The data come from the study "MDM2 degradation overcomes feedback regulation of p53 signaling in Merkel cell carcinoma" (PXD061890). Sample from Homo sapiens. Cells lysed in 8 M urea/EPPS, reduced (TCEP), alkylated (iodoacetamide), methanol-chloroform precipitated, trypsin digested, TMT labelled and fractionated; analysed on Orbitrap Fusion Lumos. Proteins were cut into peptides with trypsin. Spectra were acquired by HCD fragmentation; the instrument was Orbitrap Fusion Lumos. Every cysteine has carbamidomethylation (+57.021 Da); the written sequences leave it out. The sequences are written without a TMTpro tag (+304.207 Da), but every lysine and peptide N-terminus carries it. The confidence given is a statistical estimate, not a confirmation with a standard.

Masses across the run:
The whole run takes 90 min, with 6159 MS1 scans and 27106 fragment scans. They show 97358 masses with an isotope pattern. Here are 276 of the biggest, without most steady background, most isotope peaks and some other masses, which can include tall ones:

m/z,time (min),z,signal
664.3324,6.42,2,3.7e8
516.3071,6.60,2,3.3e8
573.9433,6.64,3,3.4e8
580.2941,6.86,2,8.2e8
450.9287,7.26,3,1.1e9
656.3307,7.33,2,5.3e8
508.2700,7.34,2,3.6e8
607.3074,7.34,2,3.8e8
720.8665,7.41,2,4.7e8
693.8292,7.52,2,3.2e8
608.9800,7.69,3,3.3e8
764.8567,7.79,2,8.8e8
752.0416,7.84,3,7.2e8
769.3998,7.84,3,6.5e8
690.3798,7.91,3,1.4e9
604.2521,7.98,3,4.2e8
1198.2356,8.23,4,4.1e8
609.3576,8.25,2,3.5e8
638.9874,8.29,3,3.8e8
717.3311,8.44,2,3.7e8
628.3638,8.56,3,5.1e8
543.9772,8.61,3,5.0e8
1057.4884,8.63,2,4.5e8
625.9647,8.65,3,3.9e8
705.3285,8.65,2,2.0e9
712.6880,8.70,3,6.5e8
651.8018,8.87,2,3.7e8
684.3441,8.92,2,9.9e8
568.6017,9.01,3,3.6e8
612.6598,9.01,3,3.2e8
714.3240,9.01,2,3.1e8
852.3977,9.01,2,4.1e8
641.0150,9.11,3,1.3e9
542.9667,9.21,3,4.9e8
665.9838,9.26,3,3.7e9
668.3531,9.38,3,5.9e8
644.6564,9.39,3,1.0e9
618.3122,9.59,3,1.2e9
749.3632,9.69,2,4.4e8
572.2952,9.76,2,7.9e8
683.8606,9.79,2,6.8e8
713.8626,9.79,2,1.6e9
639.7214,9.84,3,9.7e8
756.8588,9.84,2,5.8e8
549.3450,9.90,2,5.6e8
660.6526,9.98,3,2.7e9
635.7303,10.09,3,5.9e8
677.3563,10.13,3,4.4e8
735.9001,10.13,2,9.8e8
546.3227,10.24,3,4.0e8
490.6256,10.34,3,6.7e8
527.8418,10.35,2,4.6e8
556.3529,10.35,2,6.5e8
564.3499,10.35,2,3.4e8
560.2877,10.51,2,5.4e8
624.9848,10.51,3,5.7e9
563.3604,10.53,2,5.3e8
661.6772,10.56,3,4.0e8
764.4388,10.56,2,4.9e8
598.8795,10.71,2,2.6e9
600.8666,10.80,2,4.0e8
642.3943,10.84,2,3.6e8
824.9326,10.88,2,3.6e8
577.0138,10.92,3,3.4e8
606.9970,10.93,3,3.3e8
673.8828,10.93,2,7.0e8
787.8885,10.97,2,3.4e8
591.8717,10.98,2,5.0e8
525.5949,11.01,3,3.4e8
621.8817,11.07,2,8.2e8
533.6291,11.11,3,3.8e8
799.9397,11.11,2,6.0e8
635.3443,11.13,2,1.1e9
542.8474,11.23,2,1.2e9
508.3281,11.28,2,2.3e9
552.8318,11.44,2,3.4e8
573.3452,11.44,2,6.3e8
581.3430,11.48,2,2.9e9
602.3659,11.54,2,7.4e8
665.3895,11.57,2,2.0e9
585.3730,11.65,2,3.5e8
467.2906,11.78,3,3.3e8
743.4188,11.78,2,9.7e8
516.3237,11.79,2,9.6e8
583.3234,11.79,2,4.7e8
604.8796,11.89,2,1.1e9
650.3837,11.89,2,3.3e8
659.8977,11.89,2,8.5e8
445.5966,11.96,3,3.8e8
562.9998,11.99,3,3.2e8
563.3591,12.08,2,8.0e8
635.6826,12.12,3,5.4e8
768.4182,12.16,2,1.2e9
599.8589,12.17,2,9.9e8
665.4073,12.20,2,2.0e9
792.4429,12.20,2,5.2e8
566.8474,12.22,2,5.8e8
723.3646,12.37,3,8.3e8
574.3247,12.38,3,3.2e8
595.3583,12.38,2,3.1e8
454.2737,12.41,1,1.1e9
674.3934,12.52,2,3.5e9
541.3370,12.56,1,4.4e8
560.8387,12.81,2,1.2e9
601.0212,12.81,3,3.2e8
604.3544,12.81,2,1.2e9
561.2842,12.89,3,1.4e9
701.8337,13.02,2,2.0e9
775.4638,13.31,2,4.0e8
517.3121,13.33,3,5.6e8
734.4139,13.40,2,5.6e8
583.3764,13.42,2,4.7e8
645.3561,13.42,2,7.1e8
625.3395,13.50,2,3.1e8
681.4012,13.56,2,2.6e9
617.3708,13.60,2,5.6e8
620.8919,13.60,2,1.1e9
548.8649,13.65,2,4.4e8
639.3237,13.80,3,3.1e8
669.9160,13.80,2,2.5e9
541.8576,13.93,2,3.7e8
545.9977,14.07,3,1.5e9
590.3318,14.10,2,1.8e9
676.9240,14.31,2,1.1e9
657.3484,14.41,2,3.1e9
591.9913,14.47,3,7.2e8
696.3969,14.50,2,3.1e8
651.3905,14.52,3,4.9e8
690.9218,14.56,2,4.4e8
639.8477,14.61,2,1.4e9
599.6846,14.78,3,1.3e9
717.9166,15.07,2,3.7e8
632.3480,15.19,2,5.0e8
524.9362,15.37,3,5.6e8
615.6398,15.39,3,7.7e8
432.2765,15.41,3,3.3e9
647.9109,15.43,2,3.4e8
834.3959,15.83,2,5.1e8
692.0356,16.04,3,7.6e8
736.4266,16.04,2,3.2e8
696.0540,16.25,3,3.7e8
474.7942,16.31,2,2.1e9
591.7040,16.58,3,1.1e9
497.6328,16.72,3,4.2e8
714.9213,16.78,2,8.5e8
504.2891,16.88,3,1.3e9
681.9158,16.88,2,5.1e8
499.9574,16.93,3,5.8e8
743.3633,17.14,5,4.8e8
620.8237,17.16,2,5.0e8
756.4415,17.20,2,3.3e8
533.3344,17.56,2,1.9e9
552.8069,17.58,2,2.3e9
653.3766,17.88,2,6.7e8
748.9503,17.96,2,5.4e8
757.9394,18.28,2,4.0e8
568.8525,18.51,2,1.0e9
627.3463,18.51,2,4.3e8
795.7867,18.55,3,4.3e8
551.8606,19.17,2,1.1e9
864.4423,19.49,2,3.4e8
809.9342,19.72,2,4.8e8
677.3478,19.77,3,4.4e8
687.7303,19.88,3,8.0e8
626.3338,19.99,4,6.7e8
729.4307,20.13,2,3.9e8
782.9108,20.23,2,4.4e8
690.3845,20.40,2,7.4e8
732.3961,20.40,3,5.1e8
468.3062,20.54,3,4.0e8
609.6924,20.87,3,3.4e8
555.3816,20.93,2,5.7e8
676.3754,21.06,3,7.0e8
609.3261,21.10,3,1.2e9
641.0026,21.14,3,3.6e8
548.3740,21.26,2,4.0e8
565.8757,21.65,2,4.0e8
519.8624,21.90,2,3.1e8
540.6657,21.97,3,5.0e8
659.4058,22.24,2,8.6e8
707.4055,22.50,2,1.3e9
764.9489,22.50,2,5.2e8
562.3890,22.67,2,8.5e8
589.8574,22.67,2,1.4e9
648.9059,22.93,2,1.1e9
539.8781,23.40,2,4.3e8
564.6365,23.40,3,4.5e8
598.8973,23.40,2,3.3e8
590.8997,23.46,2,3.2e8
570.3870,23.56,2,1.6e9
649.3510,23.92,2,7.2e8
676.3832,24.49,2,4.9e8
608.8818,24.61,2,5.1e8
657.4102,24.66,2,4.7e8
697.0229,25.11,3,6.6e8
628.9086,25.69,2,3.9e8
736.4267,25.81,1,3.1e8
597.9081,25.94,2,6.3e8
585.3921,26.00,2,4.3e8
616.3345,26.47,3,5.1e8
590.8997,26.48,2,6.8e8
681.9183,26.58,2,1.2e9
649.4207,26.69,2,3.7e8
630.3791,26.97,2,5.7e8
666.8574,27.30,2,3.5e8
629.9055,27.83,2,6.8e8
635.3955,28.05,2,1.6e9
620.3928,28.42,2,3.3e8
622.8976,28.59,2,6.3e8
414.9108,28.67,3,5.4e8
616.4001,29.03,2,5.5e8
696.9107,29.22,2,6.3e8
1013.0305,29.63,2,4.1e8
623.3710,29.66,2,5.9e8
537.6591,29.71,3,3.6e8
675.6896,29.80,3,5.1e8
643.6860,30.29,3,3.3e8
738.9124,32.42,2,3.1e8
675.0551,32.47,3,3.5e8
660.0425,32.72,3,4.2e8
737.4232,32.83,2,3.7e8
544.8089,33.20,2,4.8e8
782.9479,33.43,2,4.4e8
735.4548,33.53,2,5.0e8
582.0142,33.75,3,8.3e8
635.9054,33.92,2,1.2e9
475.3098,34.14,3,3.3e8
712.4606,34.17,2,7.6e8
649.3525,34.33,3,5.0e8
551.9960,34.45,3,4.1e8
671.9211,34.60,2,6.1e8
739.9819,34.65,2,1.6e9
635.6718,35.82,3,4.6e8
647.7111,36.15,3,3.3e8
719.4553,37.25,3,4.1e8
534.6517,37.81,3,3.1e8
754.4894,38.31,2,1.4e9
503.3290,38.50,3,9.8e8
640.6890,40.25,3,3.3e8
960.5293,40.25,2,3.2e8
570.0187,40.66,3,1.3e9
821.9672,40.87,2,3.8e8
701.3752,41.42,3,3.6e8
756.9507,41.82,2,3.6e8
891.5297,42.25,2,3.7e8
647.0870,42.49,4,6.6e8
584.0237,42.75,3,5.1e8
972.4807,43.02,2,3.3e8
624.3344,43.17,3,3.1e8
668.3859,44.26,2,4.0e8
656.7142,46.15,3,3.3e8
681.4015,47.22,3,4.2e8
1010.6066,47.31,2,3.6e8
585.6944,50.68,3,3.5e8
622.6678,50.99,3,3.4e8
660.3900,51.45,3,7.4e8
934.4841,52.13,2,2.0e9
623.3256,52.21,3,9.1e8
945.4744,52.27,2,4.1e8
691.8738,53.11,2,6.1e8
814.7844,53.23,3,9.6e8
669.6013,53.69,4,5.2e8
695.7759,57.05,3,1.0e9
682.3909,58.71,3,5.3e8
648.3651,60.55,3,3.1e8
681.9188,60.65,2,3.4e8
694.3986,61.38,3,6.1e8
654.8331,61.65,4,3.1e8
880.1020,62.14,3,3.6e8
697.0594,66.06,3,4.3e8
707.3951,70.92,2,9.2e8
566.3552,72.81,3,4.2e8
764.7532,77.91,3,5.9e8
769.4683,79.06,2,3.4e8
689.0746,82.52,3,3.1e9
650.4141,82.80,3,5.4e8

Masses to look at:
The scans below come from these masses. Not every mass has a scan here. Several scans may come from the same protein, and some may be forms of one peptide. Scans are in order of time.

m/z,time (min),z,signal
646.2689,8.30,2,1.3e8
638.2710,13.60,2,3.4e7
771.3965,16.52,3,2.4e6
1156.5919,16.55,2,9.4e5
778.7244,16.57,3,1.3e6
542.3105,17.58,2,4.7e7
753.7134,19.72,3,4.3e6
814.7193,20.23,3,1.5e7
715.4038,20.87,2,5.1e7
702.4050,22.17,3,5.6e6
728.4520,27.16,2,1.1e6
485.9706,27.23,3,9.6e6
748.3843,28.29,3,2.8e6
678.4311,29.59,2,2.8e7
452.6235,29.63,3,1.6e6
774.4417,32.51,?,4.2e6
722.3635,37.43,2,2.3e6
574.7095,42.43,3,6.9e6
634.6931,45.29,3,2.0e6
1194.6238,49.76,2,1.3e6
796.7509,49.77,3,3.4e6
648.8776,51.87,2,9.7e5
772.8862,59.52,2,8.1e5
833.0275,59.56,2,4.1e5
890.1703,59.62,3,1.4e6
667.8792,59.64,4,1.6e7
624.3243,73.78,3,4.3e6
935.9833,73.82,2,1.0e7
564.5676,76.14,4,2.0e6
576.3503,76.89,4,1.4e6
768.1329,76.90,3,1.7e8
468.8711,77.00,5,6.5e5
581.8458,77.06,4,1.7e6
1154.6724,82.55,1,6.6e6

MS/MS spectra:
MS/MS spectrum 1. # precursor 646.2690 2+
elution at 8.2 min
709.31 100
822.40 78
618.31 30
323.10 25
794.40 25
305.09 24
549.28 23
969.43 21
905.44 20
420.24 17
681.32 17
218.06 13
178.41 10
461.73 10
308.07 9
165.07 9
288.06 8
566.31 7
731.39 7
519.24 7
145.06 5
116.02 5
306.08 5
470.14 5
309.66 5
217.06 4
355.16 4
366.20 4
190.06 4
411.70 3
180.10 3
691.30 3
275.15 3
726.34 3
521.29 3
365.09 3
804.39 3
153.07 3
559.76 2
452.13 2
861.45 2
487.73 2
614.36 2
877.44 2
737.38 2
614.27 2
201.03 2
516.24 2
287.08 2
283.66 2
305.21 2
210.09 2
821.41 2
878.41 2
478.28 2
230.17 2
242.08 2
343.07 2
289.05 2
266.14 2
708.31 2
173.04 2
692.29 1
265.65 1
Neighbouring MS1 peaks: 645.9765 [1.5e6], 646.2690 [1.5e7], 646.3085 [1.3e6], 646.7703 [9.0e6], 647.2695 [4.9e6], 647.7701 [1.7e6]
Match: DECLM[+15.9949]CGS
Probability: 0.99
Next best: n/a
Peak identities: 145.06 [y_2-H2O]; 190.06 [internal CG-CO]; 218.06 [internal CG]; 305.09 [y_3-H2O]; 305.21 [tag ion]; 308.07 [internal M[+15.9949]C]; 323.10 [y_3]; 365.09 [internal M[+15.9949]CG]; 420.24 [b_1]; 452.13 [y_4-H2O]; 470.14 [y_4]; 521.29 [a_2]; 549.28 [b_2]; 614.27 [p-CH4SO++]; 681.32 [a_3]; 691.30 [b_3-H2O]; 709.31 [b_3]; 794.40 [a_4]; 804.39 [b_4-H2O]; 822.40 [b_4]; 905.44 [b_5-CH4SO]; 969.43 [b_5]

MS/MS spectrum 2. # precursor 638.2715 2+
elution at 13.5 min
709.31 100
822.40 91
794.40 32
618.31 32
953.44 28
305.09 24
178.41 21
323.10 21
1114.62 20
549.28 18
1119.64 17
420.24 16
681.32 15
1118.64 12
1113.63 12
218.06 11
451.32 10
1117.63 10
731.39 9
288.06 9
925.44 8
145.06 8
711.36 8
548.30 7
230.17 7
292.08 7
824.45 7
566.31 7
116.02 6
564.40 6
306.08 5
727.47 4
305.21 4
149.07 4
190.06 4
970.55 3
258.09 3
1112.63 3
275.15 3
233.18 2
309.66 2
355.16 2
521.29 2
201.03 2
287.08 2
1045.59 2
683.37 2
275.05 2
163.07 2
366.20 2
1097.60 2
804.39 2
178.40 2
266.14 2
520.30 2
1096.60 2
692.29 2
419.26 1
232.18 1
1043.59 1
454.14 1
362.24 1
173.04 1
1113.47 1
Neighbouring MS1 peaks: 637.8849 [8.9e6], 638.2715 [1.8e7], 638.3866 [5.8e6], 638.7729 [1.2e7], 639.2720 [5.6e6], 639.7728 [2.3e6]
Against scan 1, this peptide measures about 16.00 Da lighter. Recurring here: scan 1's b_1, b_2, b_3, b_4 and y_3. Shifted by that mass: that scan's b_5 to 953.44, y_4 to 454.14.
Match: DECLMCGS
Probability: 0.99
Next best: n/a
Peak identities: 145.06 [y_2-H2O]; 163.07 [y_2]; 190.06 [internal CG-CO]; 218.06 [internal CG]; 292.08 [internal MC]; 305.09 [y_3-H2O]; 305.21 [tag ion]; 323.10 [y_3]; 420.24 [b_1]; 454.14 [y_4]; 521.29 [a_2]; 549.28 [b_2]; 681.32 [a_3]; 709.31 [b_3]; 794.40 [a_4]; 804.39 [b_4-H2O]; 822.40 [b_4]; 925.44 [a_5]; 953.44 [b_5]; 1113.47 [b_6]

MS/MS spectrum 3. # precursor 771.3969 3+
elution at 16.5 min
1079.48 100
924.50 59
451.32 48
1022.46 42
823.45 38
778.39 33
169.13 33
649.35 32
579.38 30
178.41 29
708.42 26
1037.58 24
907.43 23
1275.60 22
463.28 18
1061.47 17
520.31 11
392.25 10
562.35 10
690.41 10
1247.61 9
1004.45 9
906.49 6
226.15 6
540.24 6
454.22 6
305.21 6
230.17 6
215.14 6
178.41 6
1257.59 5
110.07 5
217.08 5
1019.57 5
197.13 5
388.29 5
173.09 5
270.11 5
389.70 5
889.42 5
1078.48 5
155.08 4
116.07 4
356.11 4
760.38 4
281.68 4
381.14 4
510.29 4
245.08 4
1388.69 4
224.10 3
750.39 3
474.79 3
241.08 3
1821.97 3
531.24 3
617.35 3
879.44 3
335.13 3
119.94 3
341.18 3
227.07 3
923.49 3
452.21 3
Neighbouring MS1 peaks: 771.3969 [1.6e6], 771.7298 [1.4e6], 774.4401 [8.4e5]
Match: SAGEEEDGPVLTDEQK
Probability: 0.99
Next best: n/a
Peak identities: 155.08 [internal GP]; 169.13 [internal PV-CO]; 197.13 [internal PV]; 215.14 [internal LT]; 217.08 [internal TD]; 227.07 [internal ED-H2O]; 245.08 [internal ED]; 270.11 [internal DGP]; 281.68 [y_2-NH3++]; 305.21 [tag ion]; 392.25 [b_1]; 451.32 [y_1]; 463.28 [b_2]; 510.29 [y_6-H2O++]; 520.31 [b_3]; 562.35 [y_2-NH3]; 579.38 [y_2]; 617.35 [y_8++]; 649.35 [b_4]; 690.41 [y_3-H2O]; 708.42 [y_3]; 750.39 [a_5]; 760.38 [b_5-H2O]; 778.39 [b_5]; 823.45 [y_4]; 879.44 [a_6]; 889.42 [b_6-H2O]; 906.49 [y_5-H2O]; 907.43 [b_6]; 924.50 [y_5]; 1004.45 [b_7-H2O]; 1019.57 [y_6-H2O]; 1022.46 [b_7]; 1037.58 [y_6]; 1061.47 [b_8-H2O]; 1079.48 [b_8]; 1247.61 [a_10]; 1257.59 [b_10-H2O]; 1275.60 [b_10]; 1388.69 [b_11]

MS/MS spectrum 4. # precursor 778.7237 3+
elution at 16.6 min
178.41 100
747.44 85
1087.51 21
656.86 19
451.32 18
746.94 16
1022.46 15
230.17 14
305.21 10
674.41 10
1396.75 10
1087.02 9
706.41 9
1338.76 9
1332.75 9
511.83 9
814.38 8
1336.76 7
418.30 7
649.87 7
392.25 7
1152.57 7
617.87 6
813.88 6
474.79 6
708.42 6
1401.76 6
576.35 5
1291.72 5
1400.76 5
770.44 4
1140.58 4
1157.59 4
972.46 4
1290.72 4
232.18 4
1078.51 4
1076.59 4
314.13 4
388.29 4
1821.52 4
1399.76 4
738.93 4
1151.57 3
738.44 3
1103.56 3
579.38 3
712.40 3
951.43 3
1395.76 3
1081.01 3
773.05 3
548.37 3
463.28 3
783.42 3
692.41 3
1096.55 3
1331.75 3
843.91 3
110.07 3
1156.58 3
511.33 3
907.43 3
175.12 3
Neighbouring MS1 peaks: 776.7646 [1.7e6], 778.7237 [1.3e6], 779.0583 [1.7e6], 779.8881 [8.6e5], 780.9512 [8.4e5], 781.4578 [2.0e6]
Match: SAGEEEDGPVLTDEQK plus a sodium ion in place of a proton (+21.982 Da), site not determined
Probability: 0.40
Next best: n/a
Peak identities: 305.21 [tag ion]; 392.25 [b_1]; 451.32 [y_1]; 463.28 [b_2]; 579.38 [y_2]; 708.42 [y_3]; 773.05 [p-NH3+++]; 907.43 [b_6]; 1290.72 [y_9]; 1291.72 [y_9 13C]

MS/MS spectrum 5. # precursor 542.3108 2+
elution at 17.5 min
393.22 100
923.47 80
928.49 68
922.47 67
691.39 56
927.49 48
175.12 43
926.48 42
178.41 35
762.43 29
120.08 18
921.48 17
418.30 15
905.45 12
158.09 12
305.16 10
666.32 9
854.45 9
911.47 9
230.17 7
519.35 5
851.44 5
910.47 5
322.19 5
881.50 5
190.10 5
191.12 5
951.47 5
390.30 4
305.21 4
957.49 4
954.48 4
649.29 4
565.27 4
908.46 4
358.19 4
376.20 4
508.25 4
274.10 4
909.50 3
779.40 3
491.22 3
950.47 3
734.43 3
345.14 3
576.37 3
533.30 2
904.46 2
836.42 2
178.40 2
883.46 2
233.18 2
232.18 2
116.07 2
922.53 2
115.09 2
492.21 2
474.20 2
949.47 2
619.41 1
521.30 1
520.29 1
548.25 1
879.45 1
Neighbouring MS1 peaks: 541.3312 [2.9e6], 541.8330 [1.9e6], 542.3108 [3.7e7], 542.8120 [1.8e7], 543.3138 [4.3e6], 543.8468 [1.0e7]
Match: LTGDAFR
Probability: 0.99
Next best: n/a
Peak identities: 120.08 [immonium F]; 158.09 [y_1-NH3]; 175.12 [y_1]; 274.10 [internal TGD]; 305.16 [y_2-NH3]; 305.21 [tag ion]; 322.19 [y_2]; 345.14 [internal TGDA]; 376.20 [y_3-NH3]; 390.30 [a_1]; 393.22 [y_3]; 418.30 [b_1]; 491.22 [y_4-NH3]; 508.25 [y_4]; 519.35 [b_2]; 533.30 [p-H2O++]; 548.25 [y_5-NH3]; 565.27 [y_5]; 576.37 [b_3]; 649.29 [y_6-NH3]; 666.32 [y_6]; 691.39 [b_4]; 734.43 [a_5]; 762.43 [b_5]; 881.50 [a_6]; 909.50 [b_6]

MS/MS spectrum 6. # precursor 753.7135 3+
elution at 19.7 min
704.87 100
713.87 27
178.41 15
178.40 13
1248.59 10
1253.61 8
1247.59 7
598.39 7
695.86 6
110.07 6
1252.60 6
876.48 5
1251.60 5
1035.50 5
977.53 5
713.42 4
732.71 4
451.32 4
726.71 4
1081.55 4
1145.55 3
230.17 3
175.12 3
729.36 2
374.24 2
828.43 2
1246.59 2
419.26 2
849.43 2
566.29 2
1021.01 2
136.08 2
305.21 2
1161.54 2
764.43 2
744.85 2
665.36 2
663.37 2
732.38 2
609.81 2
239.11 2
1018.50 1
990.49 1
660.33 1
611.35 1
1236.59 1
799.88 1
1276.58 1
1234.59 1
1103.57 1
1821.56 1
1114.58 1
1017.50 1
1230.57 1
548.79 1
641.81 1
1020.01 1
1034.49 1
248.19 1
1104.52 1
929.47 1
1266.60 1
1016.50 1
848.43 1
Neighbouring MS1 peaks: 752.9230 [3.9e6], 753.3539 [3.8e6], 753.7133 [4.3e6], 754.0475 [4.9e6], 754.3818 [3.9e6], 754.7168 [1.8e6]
Match: NM[+15.9949]YVTSEHTYDFK
Probability: 0.99
Next best: n/a
Peak identities: 110.07 [immonium H]; 136.08 [immonium Y]; 305.21 [tag ion]; 419.26 [b_1]; 451.32 [y_1]; 548.79 [y_6-H2O++]; 566.29 [b_2]; 598.39 [y_2]; 641.81 [b_8++]; 665.36 [b_3-CH4SO]; 713.42 [y_3]; 729.36 [b_3]; 732.38 [p-CH4SO+++]; 732.71 [p-CH4SO+++ 13C]; 764.43 [b_4-CH4SO]; 828.43 [b_4]; 876.48 [y_4]; 929.47 [b_5]; 977.53 [y_5]; 1016.50 [b_6]; 1017.50 [b_6 13C]; 1018.50 [b_6 13C2]; 1081.55 [b_7-CH4SO]; 1114.58 [y_6]; 1145.55 [b_7]

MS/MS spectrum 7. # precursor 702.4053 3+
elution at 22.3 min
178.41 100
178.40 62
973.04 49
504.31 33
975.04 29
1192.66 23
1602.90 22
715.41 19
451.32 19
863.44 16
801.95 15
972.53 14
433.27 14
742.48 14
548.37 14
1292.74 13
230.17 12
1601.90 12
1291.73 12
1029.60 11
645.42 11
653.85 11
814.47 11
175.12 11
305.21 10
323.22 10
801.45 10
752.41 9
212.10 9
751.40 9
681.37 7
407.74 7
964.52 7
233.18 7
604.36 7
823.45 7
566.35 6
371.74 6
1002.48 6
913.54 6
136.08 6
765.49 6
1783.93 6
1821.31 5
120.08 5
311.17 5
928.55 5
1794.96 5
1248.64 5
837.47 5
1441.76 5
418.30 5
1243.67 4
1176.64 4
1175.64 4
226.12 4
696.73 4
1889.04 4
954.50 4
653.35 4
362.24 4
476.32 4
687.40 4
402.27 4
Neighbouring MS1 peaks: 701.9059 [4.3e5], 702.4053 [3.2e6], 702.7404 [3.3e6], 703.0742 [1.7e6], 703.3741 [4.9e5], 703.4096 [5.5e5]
Match: GAAPNVVYTYTGKR
Probability: 0.99
Next best: n/a
Peak identities: 136.08 [immonium Y]; 175.12 [y_1]; 305.21 [tag ion]; 311.17 [internal PNV]; 362.24 [b_1]; 433.27 [b_2]; 476.32 [a_3]; 504.31 [b_3]; 696.73 [p-NH3+++]; 715.41 [b_5]; 765.49 [y_4]; 801.45 [y_11++]; 801.95 [y_11++ 13C]; 814.47 [b_6]; 913.54 [b_7]; 928.55 [y_5]; 1029.60 [y_6]; 1175.64 [y_7-NH3]; 1176.64 [y_7-NH3 13C]; 1192.66 [y_7]; 1291.73 [y_8]; 1292.74 [y_8 13C]; 1441.76 [b_11]; 1601.90 [y_11]; 1602.90 [y_11 13C]

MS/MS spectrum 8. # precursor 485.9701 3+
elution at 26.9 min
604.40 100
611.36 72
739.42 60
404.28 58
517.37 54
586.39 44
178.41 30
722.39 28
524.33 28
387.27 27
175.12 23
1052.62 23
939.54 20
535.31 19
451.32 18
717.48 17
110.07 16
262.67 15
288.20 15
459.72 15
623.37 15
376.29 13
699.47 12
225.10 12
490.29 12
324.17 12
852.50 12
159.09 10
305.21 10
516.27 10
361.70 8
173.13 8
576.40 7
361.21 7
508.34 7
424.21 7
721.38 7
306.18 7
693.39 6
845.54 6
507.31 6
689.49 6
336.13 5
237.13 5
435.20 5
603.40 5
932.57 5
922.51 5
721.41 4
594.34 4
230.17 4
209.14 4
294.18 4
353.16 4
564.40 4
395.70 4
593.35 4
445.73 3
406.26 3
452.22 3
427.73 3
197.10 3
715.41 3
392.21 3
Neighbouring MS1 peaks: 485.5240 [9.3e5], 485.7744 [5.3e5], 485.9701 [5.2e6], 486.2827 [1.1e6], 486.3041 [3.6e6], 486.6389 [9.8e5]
Match: VLSIQSHVIR
Probability: 0.99
Next best: n/a
Peak identities: 110.07 [immonium H]; 175.12 [y_1]; 197.10 [internal SH-CO]; 209.14 [internal HV-CO]; 225.10 [internal SH]; 237.13 [internal HV]; 262.67 [y_4++]; 288.20 [y_2]; 305.21 [tag ion]; 306.18 [y_5++]; 324.17 [internal SHV]; 353.16 [internal QSH]; 361.21 [y_6-H2O++]; 361.70 [y_6-NH3++]; 376.29 [a_1]; 387.27 [y_3]; 404.28 [b_1]; 452.22 [internal QSHV]; 507.31 [y_4-NH3]; 517.37 [b_2]; 524.33 [y_4]; 576.40 [a_3]; 586.39 [b_3-H2O]; 593.35 [y_5-H2O]; 594.34 [y_5-NH3]; 604.40 [b_3]; 611.36 [y_5]; 689.49 [a_4]; 699.47 [b_4-H2O]; 717.48 [b_4]; 721.41 [y_6-H2O]; 722.39 [y_6-NH3]; 739.42 [y_6]; 845.54 [b_5]; 852.50 [y_7]; 922.51 [y_8-NH3]; 932.57 [b_6]; 939.54 [y_8]; 1052.62 [y_9]

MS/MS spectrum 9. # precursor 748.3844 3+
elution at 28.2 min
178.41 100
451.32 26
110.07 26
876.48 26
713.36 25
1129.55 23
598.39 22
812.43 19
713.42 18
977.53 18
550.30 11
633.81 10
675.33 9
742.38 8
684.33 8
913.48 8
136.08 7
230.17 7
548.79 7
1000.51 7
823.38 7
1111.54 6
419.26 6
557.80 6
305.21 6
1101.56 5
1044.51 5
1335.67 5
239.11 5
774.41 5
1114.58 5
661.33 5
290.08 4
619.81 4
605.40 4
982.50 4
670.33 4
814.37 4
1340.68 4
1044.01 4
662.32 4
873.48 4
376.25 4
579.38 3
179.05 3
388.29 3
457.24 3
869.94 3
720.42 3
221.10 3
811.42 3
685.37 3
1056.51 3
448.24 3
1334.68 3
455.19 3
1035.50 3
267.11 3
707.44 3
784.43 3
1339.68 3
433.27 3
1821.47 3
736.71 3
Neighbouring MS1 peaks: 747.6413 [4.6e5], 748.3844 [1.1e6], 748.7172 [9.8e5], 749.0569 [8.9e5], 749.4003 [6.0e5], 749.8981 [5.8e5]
Compared with scan 6, this peptide measures about 15.99 Da lighter. The peaks in common include scan 6's b_1, y_1, y_2, y_3, y_4, y_5 and y_6. Shifted by that mass: that scan's b_2 to 550.30, b_3 to 713.36, b_4 to 812.43, b_5 to 913.48, b_6 to 1000.51.
Match: NMYVTSEHTYDFK
Probability: 0.99
Next best: n/a
Peak identities: 110.07 [immonium H]; 136.08 [immonium Y]; 221.10 [internal HT-H2O]; 239.11 [internal HT]; 267.11 [internal EH]; 305.21 [tag ion]; 419.26 [b_1]; 451.32 [y_1]; 455.19 [internal TSEH]; 548.79 [y_6-H2O++]; 550.30 [b_2]; 557.80 [y_6++]; 598.39 [y_2]; 633.81 [b_8++]; 675.33 [b_9-H2O++]; 684.33 [b_9++]; 685.37 [a_3]; 713.36 [b_3]; 713.42 [y_3]; 742.38 [p-H2O+++]; 784.43 [a_4]; 812.43 [b_4]; 814.37 [b_11-H2O++]; 823.38 [b_11++]; 876.48 [y_4]; 913.48 [b_5]; 977.53 [y_5]; 982.50 [b_6-H2O]; 1000.51 [b_6]; 1101.56 [a_7]; 1111.54 [b_7-H2O]; 1114.58 [y_6]; 1129.55 [b_7]

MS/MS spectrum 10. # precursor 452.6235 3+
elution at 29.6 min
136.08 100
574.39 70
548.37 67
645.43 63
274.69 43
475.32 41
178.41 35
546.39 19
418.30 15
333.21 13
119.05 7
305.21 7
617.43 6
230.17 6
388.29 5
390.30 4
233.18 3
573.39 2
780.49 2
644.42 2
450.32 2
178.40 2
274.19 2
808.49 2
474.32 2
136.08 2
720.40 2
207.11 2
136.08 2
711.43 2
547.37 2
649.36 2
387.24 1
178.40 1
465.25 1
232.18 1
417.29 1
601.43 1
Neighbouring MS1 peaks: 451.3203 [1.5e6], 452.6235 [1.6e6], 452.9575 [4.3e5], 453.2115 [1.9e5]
Match: LGVAYPK
Probability: 0.95
Next best: n/a
Peak identities: 136.08 [immonium Y]; 274.69 [y_2++]; 305.21 [tag ion]; 390.30 [a_1]; 418.30 [b_1]; 475.32 [b_2]; 546.39 [a_3]; 548.37 [y_2]; 574.39 [b_3]; 617.43 [a_4]; 645.43 [b_4]; 711.43 [y_3]; 780.49 [a_5]; 808.49 [b_5]

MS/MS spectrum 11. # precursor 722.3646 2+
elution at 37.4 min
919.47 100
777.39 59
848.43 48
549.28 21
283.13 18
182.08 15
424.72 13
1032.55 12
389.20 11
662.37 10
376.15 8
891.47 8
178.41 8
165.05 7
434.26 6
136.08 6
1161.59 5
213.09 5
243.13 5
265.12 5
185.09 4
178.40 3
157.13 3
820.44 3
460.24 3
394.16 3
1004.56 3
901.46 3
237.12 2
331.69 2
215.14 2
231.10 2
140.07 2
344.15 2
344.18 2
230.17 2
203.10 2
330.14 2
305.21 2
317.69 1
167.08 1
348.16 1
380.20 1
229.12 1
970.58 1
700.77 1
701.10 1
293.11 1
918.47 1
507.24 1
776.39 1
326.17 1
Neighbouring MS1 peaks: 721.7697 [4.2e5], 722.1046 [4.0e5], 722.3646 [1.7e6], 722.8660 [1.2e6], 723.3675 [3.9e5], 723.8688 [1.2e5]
Match: EDIDAAIETY
Probability: 0.99
Next best: n/a
Peak identities: 136.08 [immonium Y]; 182.08 [y_1]; 203.10 [internal ET-CO]; 213.09 [internal ET-H2O]; 215.14 [internal IE-CO]; 229.12 [internal DI]; 231.10 [internal ET]; 243.13 [internal IE]; 265.12 [y_2-H2O]; 283.13 [y_2]; 305.21 [tag ion]; 326.17 [internal IET-H2O]; 344.15 [internal DID]; 344.18 [internal IET]; 394.16 [y_3-H2O]; 434.26 [b_1]; 507.24 [y_4-H2O]; 549.28 [b_2]; 662.37 [b_3]; 777.39 [b_4]; 820.44 [a_5]; 848.43 [b_5]; 891.47 [a_6]; 901.46 [b_6-H2O]; 919.47 [b_6]; 1004.56 [a_7]; 1032.55 [b_7]; 1161.59 [b_8]

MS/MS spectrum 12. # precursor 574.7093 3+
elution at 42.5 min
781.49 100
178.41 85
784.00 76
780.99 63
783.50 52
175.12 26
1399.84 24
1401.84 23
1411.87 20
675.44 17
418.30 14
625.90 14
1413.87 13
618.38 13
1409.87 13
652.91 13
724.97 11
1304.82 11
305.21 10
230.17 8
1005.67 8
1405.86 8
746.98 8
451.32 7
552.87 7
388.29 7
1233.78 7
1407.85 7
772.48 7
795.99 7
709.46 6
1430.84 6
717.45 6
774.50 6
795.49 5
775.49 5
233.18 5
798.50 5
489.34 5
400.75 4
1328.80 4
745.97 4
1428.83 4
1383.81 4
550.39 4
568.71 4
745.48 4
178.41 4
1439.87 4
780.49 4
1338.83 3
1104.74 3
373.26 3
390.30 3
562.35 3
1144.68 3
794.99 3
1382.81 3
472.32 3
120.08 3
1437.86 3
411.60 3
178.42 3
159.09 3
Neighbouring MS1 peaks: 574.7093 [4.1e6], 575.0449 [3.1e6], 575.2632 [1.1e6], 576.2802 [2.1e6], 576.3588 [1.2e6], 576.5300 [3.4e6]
Match: LAEVTKVVVR
Probability: 0.99
Next best: n/a
Peak identities: 175.12 [y_1]; 305.21 [tag ion]; 373.26 [y_3]; 390.30 [a_1]; 418.30 [b_1]; 472.32 [y_4]; 489.34 [b_2]; 552.87 [y_7++]; 568.71 [p-H2O+++]; 618.38 [b_3]; 625.90 [b_6++]; 652.91 [y_9++]; 675.44 [b_7++]; 717.45 [b_4]; 724.97 [b_8++]; 774.50 [b_9++]; 1005.67 [y_6]; 1104.74 [y_7]; 1233.78 [y_8]; 1304.82 [y_9]

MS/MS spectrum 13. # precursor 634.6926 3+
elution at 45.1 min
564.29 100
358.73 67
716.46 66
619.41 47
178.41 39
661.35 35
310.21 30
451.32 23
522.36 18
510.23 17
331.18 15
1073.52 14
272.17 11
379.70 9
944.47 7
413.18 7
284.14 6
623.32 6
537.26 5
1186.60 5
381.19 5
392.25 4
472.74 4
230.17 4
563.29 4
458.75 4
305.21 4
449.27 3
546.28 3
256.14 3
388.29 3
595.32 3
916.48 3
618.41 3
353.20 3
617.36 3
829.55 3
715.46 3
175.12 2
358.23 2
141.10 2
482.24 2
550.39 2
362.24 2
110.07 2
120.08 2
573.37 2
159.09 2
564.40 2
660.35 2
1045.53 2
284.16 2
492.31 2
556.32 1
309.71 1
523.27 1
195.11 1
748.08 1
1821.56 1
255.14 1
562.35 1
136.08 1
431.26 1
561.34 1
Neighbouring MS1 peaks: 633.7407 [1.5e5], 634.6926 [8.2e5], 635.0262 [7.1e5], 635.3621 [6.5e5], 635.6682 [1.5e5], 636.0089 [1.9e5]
Match: GSDPPWELPPAK
Probability: 0.99
Next best: n/a
Peak identities: 159.09 [immonium W]; 195.11 [internal PP]; 256.14 [internal PW-CO]; 284.14 [internal PW]; 305.21 [tag ion]; 310.21 [y_3++]; 358.73 [y_4++]; 362.24 [b_1]; 381.19 [internal PPW]; 413.18 [internal PWE]; 431.26 [b_2-H2O]; 449.27 [b_2]; 451.32 [y_1]; 510.23 [internal PPWE]; 522.36 [y_2]; 546.28 [b_3-H2O]; 564.29 [b_3]; 619.41 [y_3]; 623.32 [internal PPWEL]; 661.35 [b_4]; 716.46 [y_4]; 829.55 [y_5]; 916.48 [a_6]; 944.47 [b_6]; 1045.53 [a_7]; 1073.52 [b_7]; 1186.60 [b_8]

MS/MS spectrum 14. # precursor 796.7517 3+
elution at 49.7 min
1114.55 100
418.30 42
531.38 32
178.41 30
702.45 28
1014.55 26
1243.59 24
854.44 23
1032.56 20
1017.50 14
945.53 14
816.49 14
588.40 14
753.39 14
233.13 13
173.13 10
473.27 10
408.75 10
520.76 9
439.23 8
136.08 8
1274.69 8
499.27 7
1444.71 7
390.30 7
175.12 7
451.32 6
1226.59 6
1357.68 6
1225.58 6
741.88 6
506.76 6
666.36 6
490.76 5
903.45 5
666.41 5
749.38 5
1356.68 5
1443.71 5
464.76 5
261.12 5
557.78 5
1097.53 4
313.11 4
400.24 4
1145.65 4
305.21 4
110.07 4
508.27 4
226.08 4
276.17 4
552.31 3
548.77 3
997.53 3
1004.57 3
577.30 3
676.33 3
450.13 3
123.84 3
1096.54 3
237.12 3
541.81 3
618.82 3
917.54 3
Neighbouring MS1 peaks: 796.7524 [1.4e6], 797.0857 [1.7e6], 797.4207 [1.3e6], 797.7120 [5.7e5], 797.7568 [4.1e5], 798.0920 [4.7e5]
Match: ILGNNESIEPYTSNIYTR
Probability: 0.99
Next best: n/a
Peak identities: 136.08 [immonium Y]; 175.12 [y_1]; 233.13 [internal PY-CO]; 261.12 [internal PY]; 276.17 [y_2]; 305.21 [tag ion]; 390.30 [a_1]; 418.30 [b_1]; 439.23 [y_3]; 531.38 [b_2]; 548.77 [y_9-H2O++]; 552.31 [y_4]; 557.78 [y_9++]; 588.40 [b_3]; 666.36 [y_5]; 676.33 [internal PYTSNI]; 702.45 [b_4]; 753.39 [y_6]; 816.49 [b_5]; 854.44 [y_7]; 917.54 [a_6]; 945.53 [b_6]; 1004.57 [a_7]; 1014.55 [b_7-H2O]; 1017.50 [y_8]; 1032.56 [b_7]; 1096.54 [y_9-H2O]; 1097.53 [y_9-NH3]; 1114.55 [y_9]; 1145.65 [b_8]; 1225.58 [y_10-H2O]; 1226.59 [y_10-H2O 13C]; 1243.59 [y_10]; 1274.69 [b_9]; 1356.68 [y_11]; 1357.68 [y_11 13C]; 1443.71 [y_12]; 1444.71 [y_12 13C]

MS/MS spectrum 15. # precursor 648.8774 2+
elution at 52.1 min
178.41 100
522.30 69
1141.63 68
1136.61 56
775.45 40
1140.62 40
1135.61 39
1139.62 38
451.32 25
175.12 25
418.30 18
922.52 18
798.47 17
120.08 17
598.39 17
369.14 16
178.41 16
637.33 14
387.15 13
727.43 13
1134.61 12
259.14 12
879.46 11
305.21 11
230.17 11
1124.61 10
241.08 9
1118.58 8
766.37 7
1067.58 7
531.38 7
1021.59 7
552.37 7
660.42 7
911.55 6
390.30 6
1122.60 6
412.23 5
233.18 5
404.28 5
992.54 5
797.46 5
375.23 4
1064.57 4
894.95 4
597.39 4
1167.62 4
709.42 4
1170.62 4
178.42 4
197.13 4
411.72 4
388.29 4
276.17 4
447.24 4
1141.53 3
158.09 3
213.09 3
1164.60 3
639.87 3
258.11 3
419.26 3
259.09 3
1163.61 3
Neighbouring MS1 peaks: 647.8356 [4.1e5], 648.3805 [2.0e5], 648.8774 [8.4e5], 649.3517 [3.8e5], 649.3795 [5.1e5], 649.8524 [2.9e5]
Match: LIEDFVTR
Probability: 0.99
Next best: n/a
Peak identities: 120.08 [immonium F]; 158.09 [y_1-NH3]; 175.12 [y_1]; 259.14 [y_2-NH3]; 276.17 [y_2]; 305.21 [tag ion]; 375.23 [y_3]; 390.30 [a_1]; 418.30 [b_1]; 522.30 [y_4]; 531.38 [b_2]; 637.33 [y_5]; 639.87 [p-H2O++]; 660.42 [b_3]; 766.37 [y_6]; 775.45 [b_4]; 879.46 [y_7]; 922.52 [b_5]; 1021.59 [b_6]

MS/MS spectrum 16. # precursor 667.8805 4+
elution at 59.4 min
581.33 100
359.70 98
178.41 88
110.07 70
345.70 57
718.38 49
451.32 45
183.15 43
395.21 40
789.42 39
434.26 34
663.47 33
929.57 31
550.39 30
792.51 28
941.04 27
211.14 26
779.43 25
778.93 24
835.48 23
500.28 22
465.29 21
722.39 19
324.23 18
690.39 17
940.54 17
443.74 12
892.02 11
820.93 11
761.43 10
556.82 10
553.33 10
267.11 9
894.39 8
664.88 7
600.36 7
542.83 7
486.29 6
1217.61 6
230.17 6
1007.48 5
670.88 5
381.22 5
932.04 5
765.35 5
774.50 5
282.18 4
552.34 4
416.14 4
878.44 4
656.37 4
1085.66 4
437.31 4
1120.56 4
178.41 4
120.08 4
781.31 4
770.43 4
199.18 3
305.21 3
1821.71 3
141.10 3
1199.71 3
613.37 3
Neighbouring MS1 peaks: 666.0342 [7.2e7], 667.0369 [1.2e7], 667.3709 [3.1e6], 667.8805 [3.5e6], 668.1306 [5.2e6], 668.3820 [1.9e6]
Match: EFHAPLIIDENGVHELVK
Probability: 0.99
Next best: n/a
Peak identities: 110.07 [immonium H]; 120.08 [immonium F]; 183.15 [internal PL-CO]; 211.14 [internal PL]; 267.11 [internal HE]; 282.18 [internal APL]; 305.21 [tag ion]; 324.23 [internal PLI]; 359.70 [b_3++]; 395.21 [b_4++]; 416.14 [internal DENG]; 434.26 [b_1]; 437.31 [internal PLII]; 443.74 [b_5++]; 451.32 [y_1]; 465.29 [y_5++]; 500.28 [b_6++]; 550.39 [y_2]; 552.34 [internal PLIID]; 553.33 [a_2]; 556.82 [b_7++]; 581.33 [b_2]; 600.36 [y_8++]; 613.37 [b_8++]; 656.37 [y_9-NH3++]; 663.47 [y_3]; 664.88 [y_9++]; 670.88 [b_9++]; 690.39 [a_3]; 718.38 [b_3]; 722.39 [y_10++]; 761.43 [a_4]; 770.43 [y_11-NH3++]; 774.50 [y_4-H2O]; 778.93 [y_11++]; 779.43 [y_11++ 13C]; 789.42 [b_4]; 792.51 [y_4]; 820.93 [b_12++]; 835.48 [y_12++]; 892.02 [y_13++]; 929.57 [y_5]; 932.04 [y_14-NH3++]; 940.54 [y_14++]; 941.04 [y_14++ 13C]; 1085.66 [y_7]; 1199.71 [y_8]

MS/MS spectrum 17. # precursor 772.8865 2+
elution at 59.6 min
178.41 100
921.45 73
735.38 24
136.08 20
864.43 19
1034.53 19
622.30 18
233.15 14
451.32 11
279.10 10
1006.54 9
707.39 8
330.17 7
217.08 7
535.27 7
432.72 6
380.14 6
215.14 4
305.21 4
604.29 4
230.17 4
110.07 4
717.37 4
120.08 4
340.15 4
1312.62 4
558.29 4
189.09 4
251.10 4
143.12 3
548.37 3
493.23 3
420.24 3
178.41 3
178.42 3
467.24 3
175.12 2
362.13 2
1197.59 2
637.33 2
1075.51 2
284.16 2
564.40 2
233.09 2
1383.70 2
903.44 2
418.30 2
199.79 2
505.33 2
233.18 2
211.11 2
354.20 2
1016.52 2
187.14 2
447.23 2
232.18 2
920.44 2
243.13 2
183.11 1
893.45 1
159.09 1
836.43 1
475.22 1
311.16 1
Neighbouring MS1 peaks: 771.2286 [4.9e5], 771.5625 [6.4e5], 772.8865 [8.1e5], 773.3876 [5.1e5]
Match: DDSIEGIYDTL
Probability: 0.99
Next best: n/a
Peak identities: 136.08 [immonium Y]; 189.09 [internal DT-CO]; 215.14 [y_2-H2O]; 217.08 [internal DT]; 233.15 [y_2]; 243.13 [internal IE]; 251.10 [internal YD-CO]; 279.10 [internal YD]; 305.21 [tag ion]; 330.17 [y_3-H2O]; 362.13 [internal YDT-H2O]; 380.14 [internal YDT]; 420.24 [b_1]; 493.23 [y_4-H2O]; 535.27 [b_2]; 604.29 [b_3-H2O]; 622.30 [b_3]; 707.39 [a_4]; 717.37 [b_4-H2O]; 735.38 [b_4]; 836.43 [a_5]; 864.43 [b_5]; 893.45 [a_6]; 903.44 [b_6-H2O]; 921.45 [b_6]; 1006.54 [a_7]; 1016.52 [b_7-H2O]; 1034.53 [b_7]; 1197.59 [b_8]; 1312.62 [b_9]

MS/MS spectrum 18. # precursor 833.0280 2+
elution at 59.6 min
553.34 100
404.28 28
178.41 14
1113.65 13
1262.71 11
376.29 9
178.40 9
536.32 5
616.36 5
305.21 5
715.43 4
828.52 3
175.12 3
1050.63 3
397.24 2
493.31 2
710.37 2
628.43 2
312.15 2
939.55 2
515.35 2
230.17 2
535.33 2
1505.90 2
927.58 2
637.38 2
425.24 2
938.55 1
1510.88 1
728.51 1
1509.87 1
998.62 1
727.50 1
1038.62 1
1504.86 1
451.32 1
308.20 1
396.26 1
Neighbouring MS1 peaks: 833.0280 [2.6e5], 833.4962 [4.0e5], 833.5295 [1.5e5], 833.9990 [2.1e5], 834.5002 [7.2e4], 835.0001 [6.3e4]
Match: PLLVSTLGEK
Probability: 0.75
Next best: n/a
Peak identities: 305.21 [tag ion]; 451.32 [y_1]; 515.35 [b_2]; 628.43 [b_3]; 637.38 [y_3]; 727.50 [b_4]; 938.55 [y_6]

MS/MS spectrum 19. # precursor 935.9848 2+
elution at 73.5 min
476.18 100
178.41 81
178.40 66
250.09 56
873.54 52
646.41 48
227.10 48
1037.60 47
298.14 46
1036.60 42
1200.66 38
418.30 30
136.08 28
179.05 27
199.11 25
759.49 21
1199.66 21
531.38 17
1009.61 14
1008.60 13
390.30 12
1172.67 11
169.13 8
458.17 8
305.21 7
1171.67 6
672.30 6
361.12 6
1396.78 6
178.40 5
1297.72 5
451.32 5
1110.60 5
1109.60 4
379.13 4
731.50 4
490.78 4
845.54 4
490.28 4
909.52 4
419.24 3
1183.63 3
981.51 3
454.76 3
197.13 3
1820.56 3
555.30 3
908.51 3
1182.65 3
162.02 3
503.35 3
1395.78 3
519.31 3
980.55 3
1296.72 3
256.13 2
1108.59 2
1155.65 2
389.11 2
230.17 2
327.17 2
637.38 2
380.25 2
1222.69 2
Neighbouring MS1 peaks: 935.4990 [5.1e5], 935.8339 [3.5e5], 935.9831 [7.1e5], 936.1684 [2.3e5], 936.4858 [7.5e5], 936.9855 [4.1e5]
Match: IIDINYYPVPEAC
Probability: 0.99
Next best: n/a
Peak identities: 136.08 [immonium Y]; 169.13 [internal PV-CO]; 179.05 [y_1]; 197.13 [internal PV]; 199.11 [internal PE-CO]; 227.10 [internal PE]; 250.09 [y_2]; 298.14 [internal PEA]; 305.21 [tag ion]; 361.12 [y_3-H2O]; 379.13 [y_3]; 390.30 [a_1]; 418.30 [b_1]; 458.17 [y_4-H2O]; 476.18 [y_4]; 531.38 [b_2]; 646.41 [b_3]; 672.30 [y_6]; 731.50 [a_4]; 759.49 [b_4]; 845.54 [a_5]; 873.54 [b_5]; 1008.60 [a_6]; 1009.61 [a_6 13C]; 1036.60 [b_6]; 1037.60 [b_6 13C]; 1171.67 [a_7]; 1199.66 [b_7]; 1296.72 [b_8]; 1395.78 [b_9]

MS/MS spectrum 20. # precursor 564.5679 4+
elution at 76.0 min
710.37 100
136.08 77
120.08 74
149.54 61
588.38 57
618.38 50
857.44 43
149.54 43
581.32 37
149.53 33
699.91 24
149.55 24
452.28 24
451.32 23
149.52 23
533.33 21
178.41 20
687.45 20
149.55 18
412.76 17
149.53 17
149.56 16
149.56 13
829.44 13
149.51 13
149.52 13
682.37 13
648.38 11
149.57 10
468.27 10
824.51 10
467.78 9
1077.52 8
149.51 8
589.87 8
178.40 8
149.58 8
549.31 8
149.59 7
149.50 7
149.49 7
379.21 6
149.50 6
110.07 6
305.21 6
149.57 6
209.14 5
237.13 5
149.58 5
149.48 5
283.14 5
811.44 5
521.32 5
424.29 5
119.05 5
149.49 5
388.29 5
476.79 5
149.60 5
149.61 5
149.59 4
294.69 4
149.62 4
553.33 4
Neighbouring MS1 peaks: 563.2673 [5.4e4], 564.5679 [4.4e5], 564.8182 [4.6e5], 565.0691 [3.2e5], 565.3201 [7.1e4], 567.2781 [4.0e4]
Match: FEEFYGLLQHVHK
Probability: 0.99
Next best: n/a
Peak identities: 110.07 [immonium H]; 120.08 [immonium F]; 136.08 [immonium Y]; 209.14 [internal HV-CO]; 237.13 [internal HV]; 294.69 [y_2++]; 305.21 [tag ion]; 379.21 [internal LQH]; 412.76 [y_4++]; 424.29 [a_1]; 451.32 [y_1]; 452.28 [b_1]; 468.27 [y_5-NH3++]; 476.79 [y_5++]; 533.33 [y_6++]; 553.33 [a_2]; 581.32 [b_2]; 588.38 [y_2]; 589.87 [y_7++]; 618.38 [y_8++]; 682.37 [a_3]; 687.45 [y_3]; 699.91 [y_9++]; 710.37 [b_3]; 824.51 [y_4]; 829.44 [a_4]; 857.44 [b_4]; 1077.52 [b_6]

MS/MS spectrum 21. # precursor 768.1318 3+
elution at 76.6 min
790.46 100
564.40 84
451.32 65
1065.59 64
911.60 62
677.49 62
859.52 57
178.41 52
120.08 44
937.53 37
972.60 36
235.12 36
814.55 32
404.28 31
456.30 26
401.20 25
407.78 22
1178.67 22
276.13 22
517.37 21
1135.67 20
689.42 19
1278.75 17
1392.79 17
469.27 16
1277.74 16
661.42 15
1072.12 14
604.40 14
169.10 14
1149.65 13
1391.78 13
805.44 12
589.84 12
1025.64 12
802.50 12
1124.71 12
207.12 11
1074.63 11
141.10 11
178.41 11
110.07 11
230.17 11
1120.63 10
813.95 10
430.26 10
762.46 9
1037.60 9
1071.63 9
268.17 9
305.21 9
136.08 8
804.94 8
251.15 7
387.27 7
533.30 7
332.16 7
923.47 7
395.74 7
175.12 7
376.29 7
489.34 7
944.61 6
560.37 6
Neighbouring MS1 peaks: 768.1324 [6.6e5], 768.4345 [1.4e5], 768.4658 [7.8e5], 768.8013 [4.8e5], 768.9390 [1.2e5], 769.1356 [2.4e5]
Match: VLSGEFQIVNPHLLK
Probability: 0.99
Next best: n/a
Peak identities: 110.07 [immonium H]; 120.08 [immonium F]; 207.12 [internal PH-CO]; 235.12 [internal PH]; 251.15 [internal HL]; 276.13 [internal FQ]; 305.21 [tag ion]; 376.29 [a_1]; 404.28 [b_1]; 407.78 [y_4++]; 451.32 [y_1]; 456.30 [y_5++]; 517.37 [b_2]; 564.40 [y_2]; 604.40 [b_3]; 661.42 [b_4]; 677.49 [y_3]; 762.46 [p-NH3+++]; 790.46 [b_5]; 804.94 [b_12-NH3++]; 805.44 [b_12-NH3++ 13C]; 814.55 [y_4]; 911.60 [y_5]; 937.53 [b_6]; 1025.64 [y_6]; 1037.60 [a_7]; 1065.59 [b_7]; 1124.71 [y_7]; 1178.67 [b_8]; 1277.74 [b_9]; 1278.75 [b_9 13C]; 1391.78 [b_10]; 1392.79 [b_10 13C]

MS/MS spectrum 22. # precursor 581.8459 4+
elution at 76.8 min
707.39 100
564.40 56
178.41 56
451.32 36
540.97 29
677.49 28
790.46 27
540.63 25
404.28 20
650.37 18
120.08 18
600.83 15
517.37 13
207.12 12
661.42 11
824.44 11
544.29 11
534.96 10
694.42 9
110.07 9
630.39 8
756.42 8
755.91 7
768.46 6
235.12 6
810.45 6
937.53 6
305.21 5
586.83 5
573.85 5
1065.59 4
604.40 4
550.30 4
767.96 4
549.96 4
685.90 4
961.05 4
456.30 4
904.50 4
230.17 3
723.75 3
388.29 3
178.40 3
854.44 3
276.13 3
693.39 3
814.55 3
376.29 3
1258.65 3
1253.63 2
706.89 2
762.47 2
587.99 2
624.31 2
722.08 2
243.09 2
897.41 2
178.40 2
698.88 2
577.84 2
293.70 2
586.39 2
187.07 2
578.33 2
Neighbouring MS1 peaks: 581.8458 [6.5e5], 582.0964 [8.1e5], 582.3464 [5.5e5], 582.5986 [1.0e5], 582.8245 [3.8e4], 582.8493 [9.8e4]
Match: no reliable match

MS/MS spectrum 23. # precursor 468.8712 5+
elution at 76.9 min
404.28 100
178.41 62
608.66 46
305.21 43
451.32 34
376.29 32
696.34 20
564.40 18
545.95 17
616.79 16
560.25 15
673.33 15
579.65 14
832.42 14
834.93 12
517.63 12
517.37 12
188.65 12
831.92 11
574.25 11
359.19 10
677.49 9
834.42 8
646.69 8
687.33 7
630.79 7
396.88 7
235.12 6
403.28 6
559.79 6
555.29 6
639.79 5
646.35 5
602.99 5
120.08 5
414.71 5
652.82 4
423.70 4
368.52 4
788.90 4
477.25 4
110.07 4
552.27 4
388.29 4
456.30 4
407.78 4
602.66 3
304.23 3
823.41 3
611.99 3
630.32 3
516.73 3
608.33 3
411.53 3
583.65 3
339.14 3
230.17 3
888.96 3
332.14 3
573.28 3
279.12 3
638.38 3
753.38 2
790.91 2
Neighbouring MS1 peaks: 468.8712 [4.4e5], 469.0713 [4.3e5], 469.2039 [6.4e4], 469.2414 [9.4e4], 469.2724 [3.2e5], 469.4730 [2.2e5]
Match: not identified

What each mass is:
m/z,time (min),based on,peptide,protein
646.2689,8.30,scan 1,DECLM[+15.9949]CGS,RRM1
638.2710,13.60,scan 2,DECLMCGS,RRM1
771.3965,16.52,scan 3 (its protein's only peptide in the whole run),SAGEEEDGPVLTDEQK,ARL6IP4 (rests on one peptide)
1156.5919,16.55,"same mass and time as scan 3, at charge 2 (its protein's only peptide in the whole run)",SAGEEEDGPVLTDEQK,ARL6IP4 (rests on one peptide)
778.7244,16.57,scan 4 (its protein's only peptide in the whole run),SAGEEEDGPVLTDEQK with a sodium ion in place of a proton (+21.982 Da); the site is not settled (only a guess),"ARL6IP4, if the peptide is right (rests on one peptide)"
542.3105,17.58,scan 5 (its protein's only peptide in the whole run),LTGDAFR,TXNDC12 (rests on one peptide)
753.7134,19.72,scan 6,NM[+15.9949]YVTSEHTYDFK,RRM1
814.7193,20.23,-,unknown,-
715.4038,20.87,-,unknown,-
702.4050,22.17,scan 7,GAAPNVVYTYTGKR,CPSF6
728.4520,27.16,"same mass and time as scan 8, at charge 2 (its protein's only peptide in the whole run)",VLSIQSHVIR,PDXK (rests on one peptide)
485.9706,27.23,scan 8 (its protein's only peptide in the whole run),VLSIQSHVIR,PDXK (rests on one peptide)
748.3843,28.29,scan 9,NMYVTSEHTYDFK,RRM1
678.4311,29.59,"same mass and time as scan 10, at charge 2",LGVAYPK,UAP1
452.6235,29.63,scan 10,LGVAYPK,UAP1
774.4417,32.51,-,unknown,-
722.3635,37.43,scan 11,EDIDAAIETY,RRM1
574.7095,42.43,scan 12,LAEVTKVVVR,RRM1
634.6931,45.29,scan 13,GSDPPWELPPAK,ALKBH4
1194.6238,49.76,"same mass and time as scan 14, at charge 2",ILGNNESIEPYTSNIYTR,RRM1
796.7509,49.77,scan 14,ILGNNESIEPYTSNIYTR,RRM1
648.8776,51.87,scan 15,LIEDFVTR,ALKBH4
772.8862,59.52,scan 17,DDSIEGIYDTL,RRM1
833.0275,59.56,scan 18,PLLVSTLGEK (uncertain),"MECP2, if the peptide is right"
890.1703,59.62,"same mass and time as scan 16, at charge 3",EFHAPLIIDENGVHELVK,UAP1
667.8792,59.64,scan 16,EFHAPLIIDENGVHELVK,UAP1
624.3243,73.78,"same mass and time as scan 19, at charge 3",IIDINYYPVPEAC,RRM1
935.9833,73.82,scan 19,IIDINYYPVPEAC,RRM1
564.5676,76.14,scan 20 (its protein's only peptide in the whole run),FEEFYGLLQHVHK,PARD6B (rests on one peptide)
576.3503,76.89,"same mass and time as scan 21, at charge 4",VLSGEFQIVNPHLLK,RRM1
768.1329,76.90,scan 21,VLSGEFQIVNPHLLK,RRM1
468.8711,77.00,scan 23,unknown,-
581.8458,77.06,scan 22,unknown,-
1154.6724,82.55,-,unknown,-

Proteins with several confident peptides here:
- Scans 1, 2, 6, 9, 11, 12, 14, 17, 19 and 21: 8 peptides of Ribonucleoside-diphosphate reductase large subunit (RRM1, P23921). These scans cover residues 181-190, 225-235, 452-464, 466-475, 480-492, 610-627, 629-643 and 785-792 of its 792 residues.
- Scans 10 and 16: 2 peptides of UDP-N-acetylhexosamine pyrophosphorylase (UAP1, Q16222). These scans cover residues 116-122 and 502-519 of its 522 residues.
- Scans 13 and 15: 2 peptides of Alpha-ketoglutarate-dependent dioxygenase alkB homolog 4 (ALKBH4, Q9NXW9). These scans cover residues 31-42 and 75-82 of its 302 residues.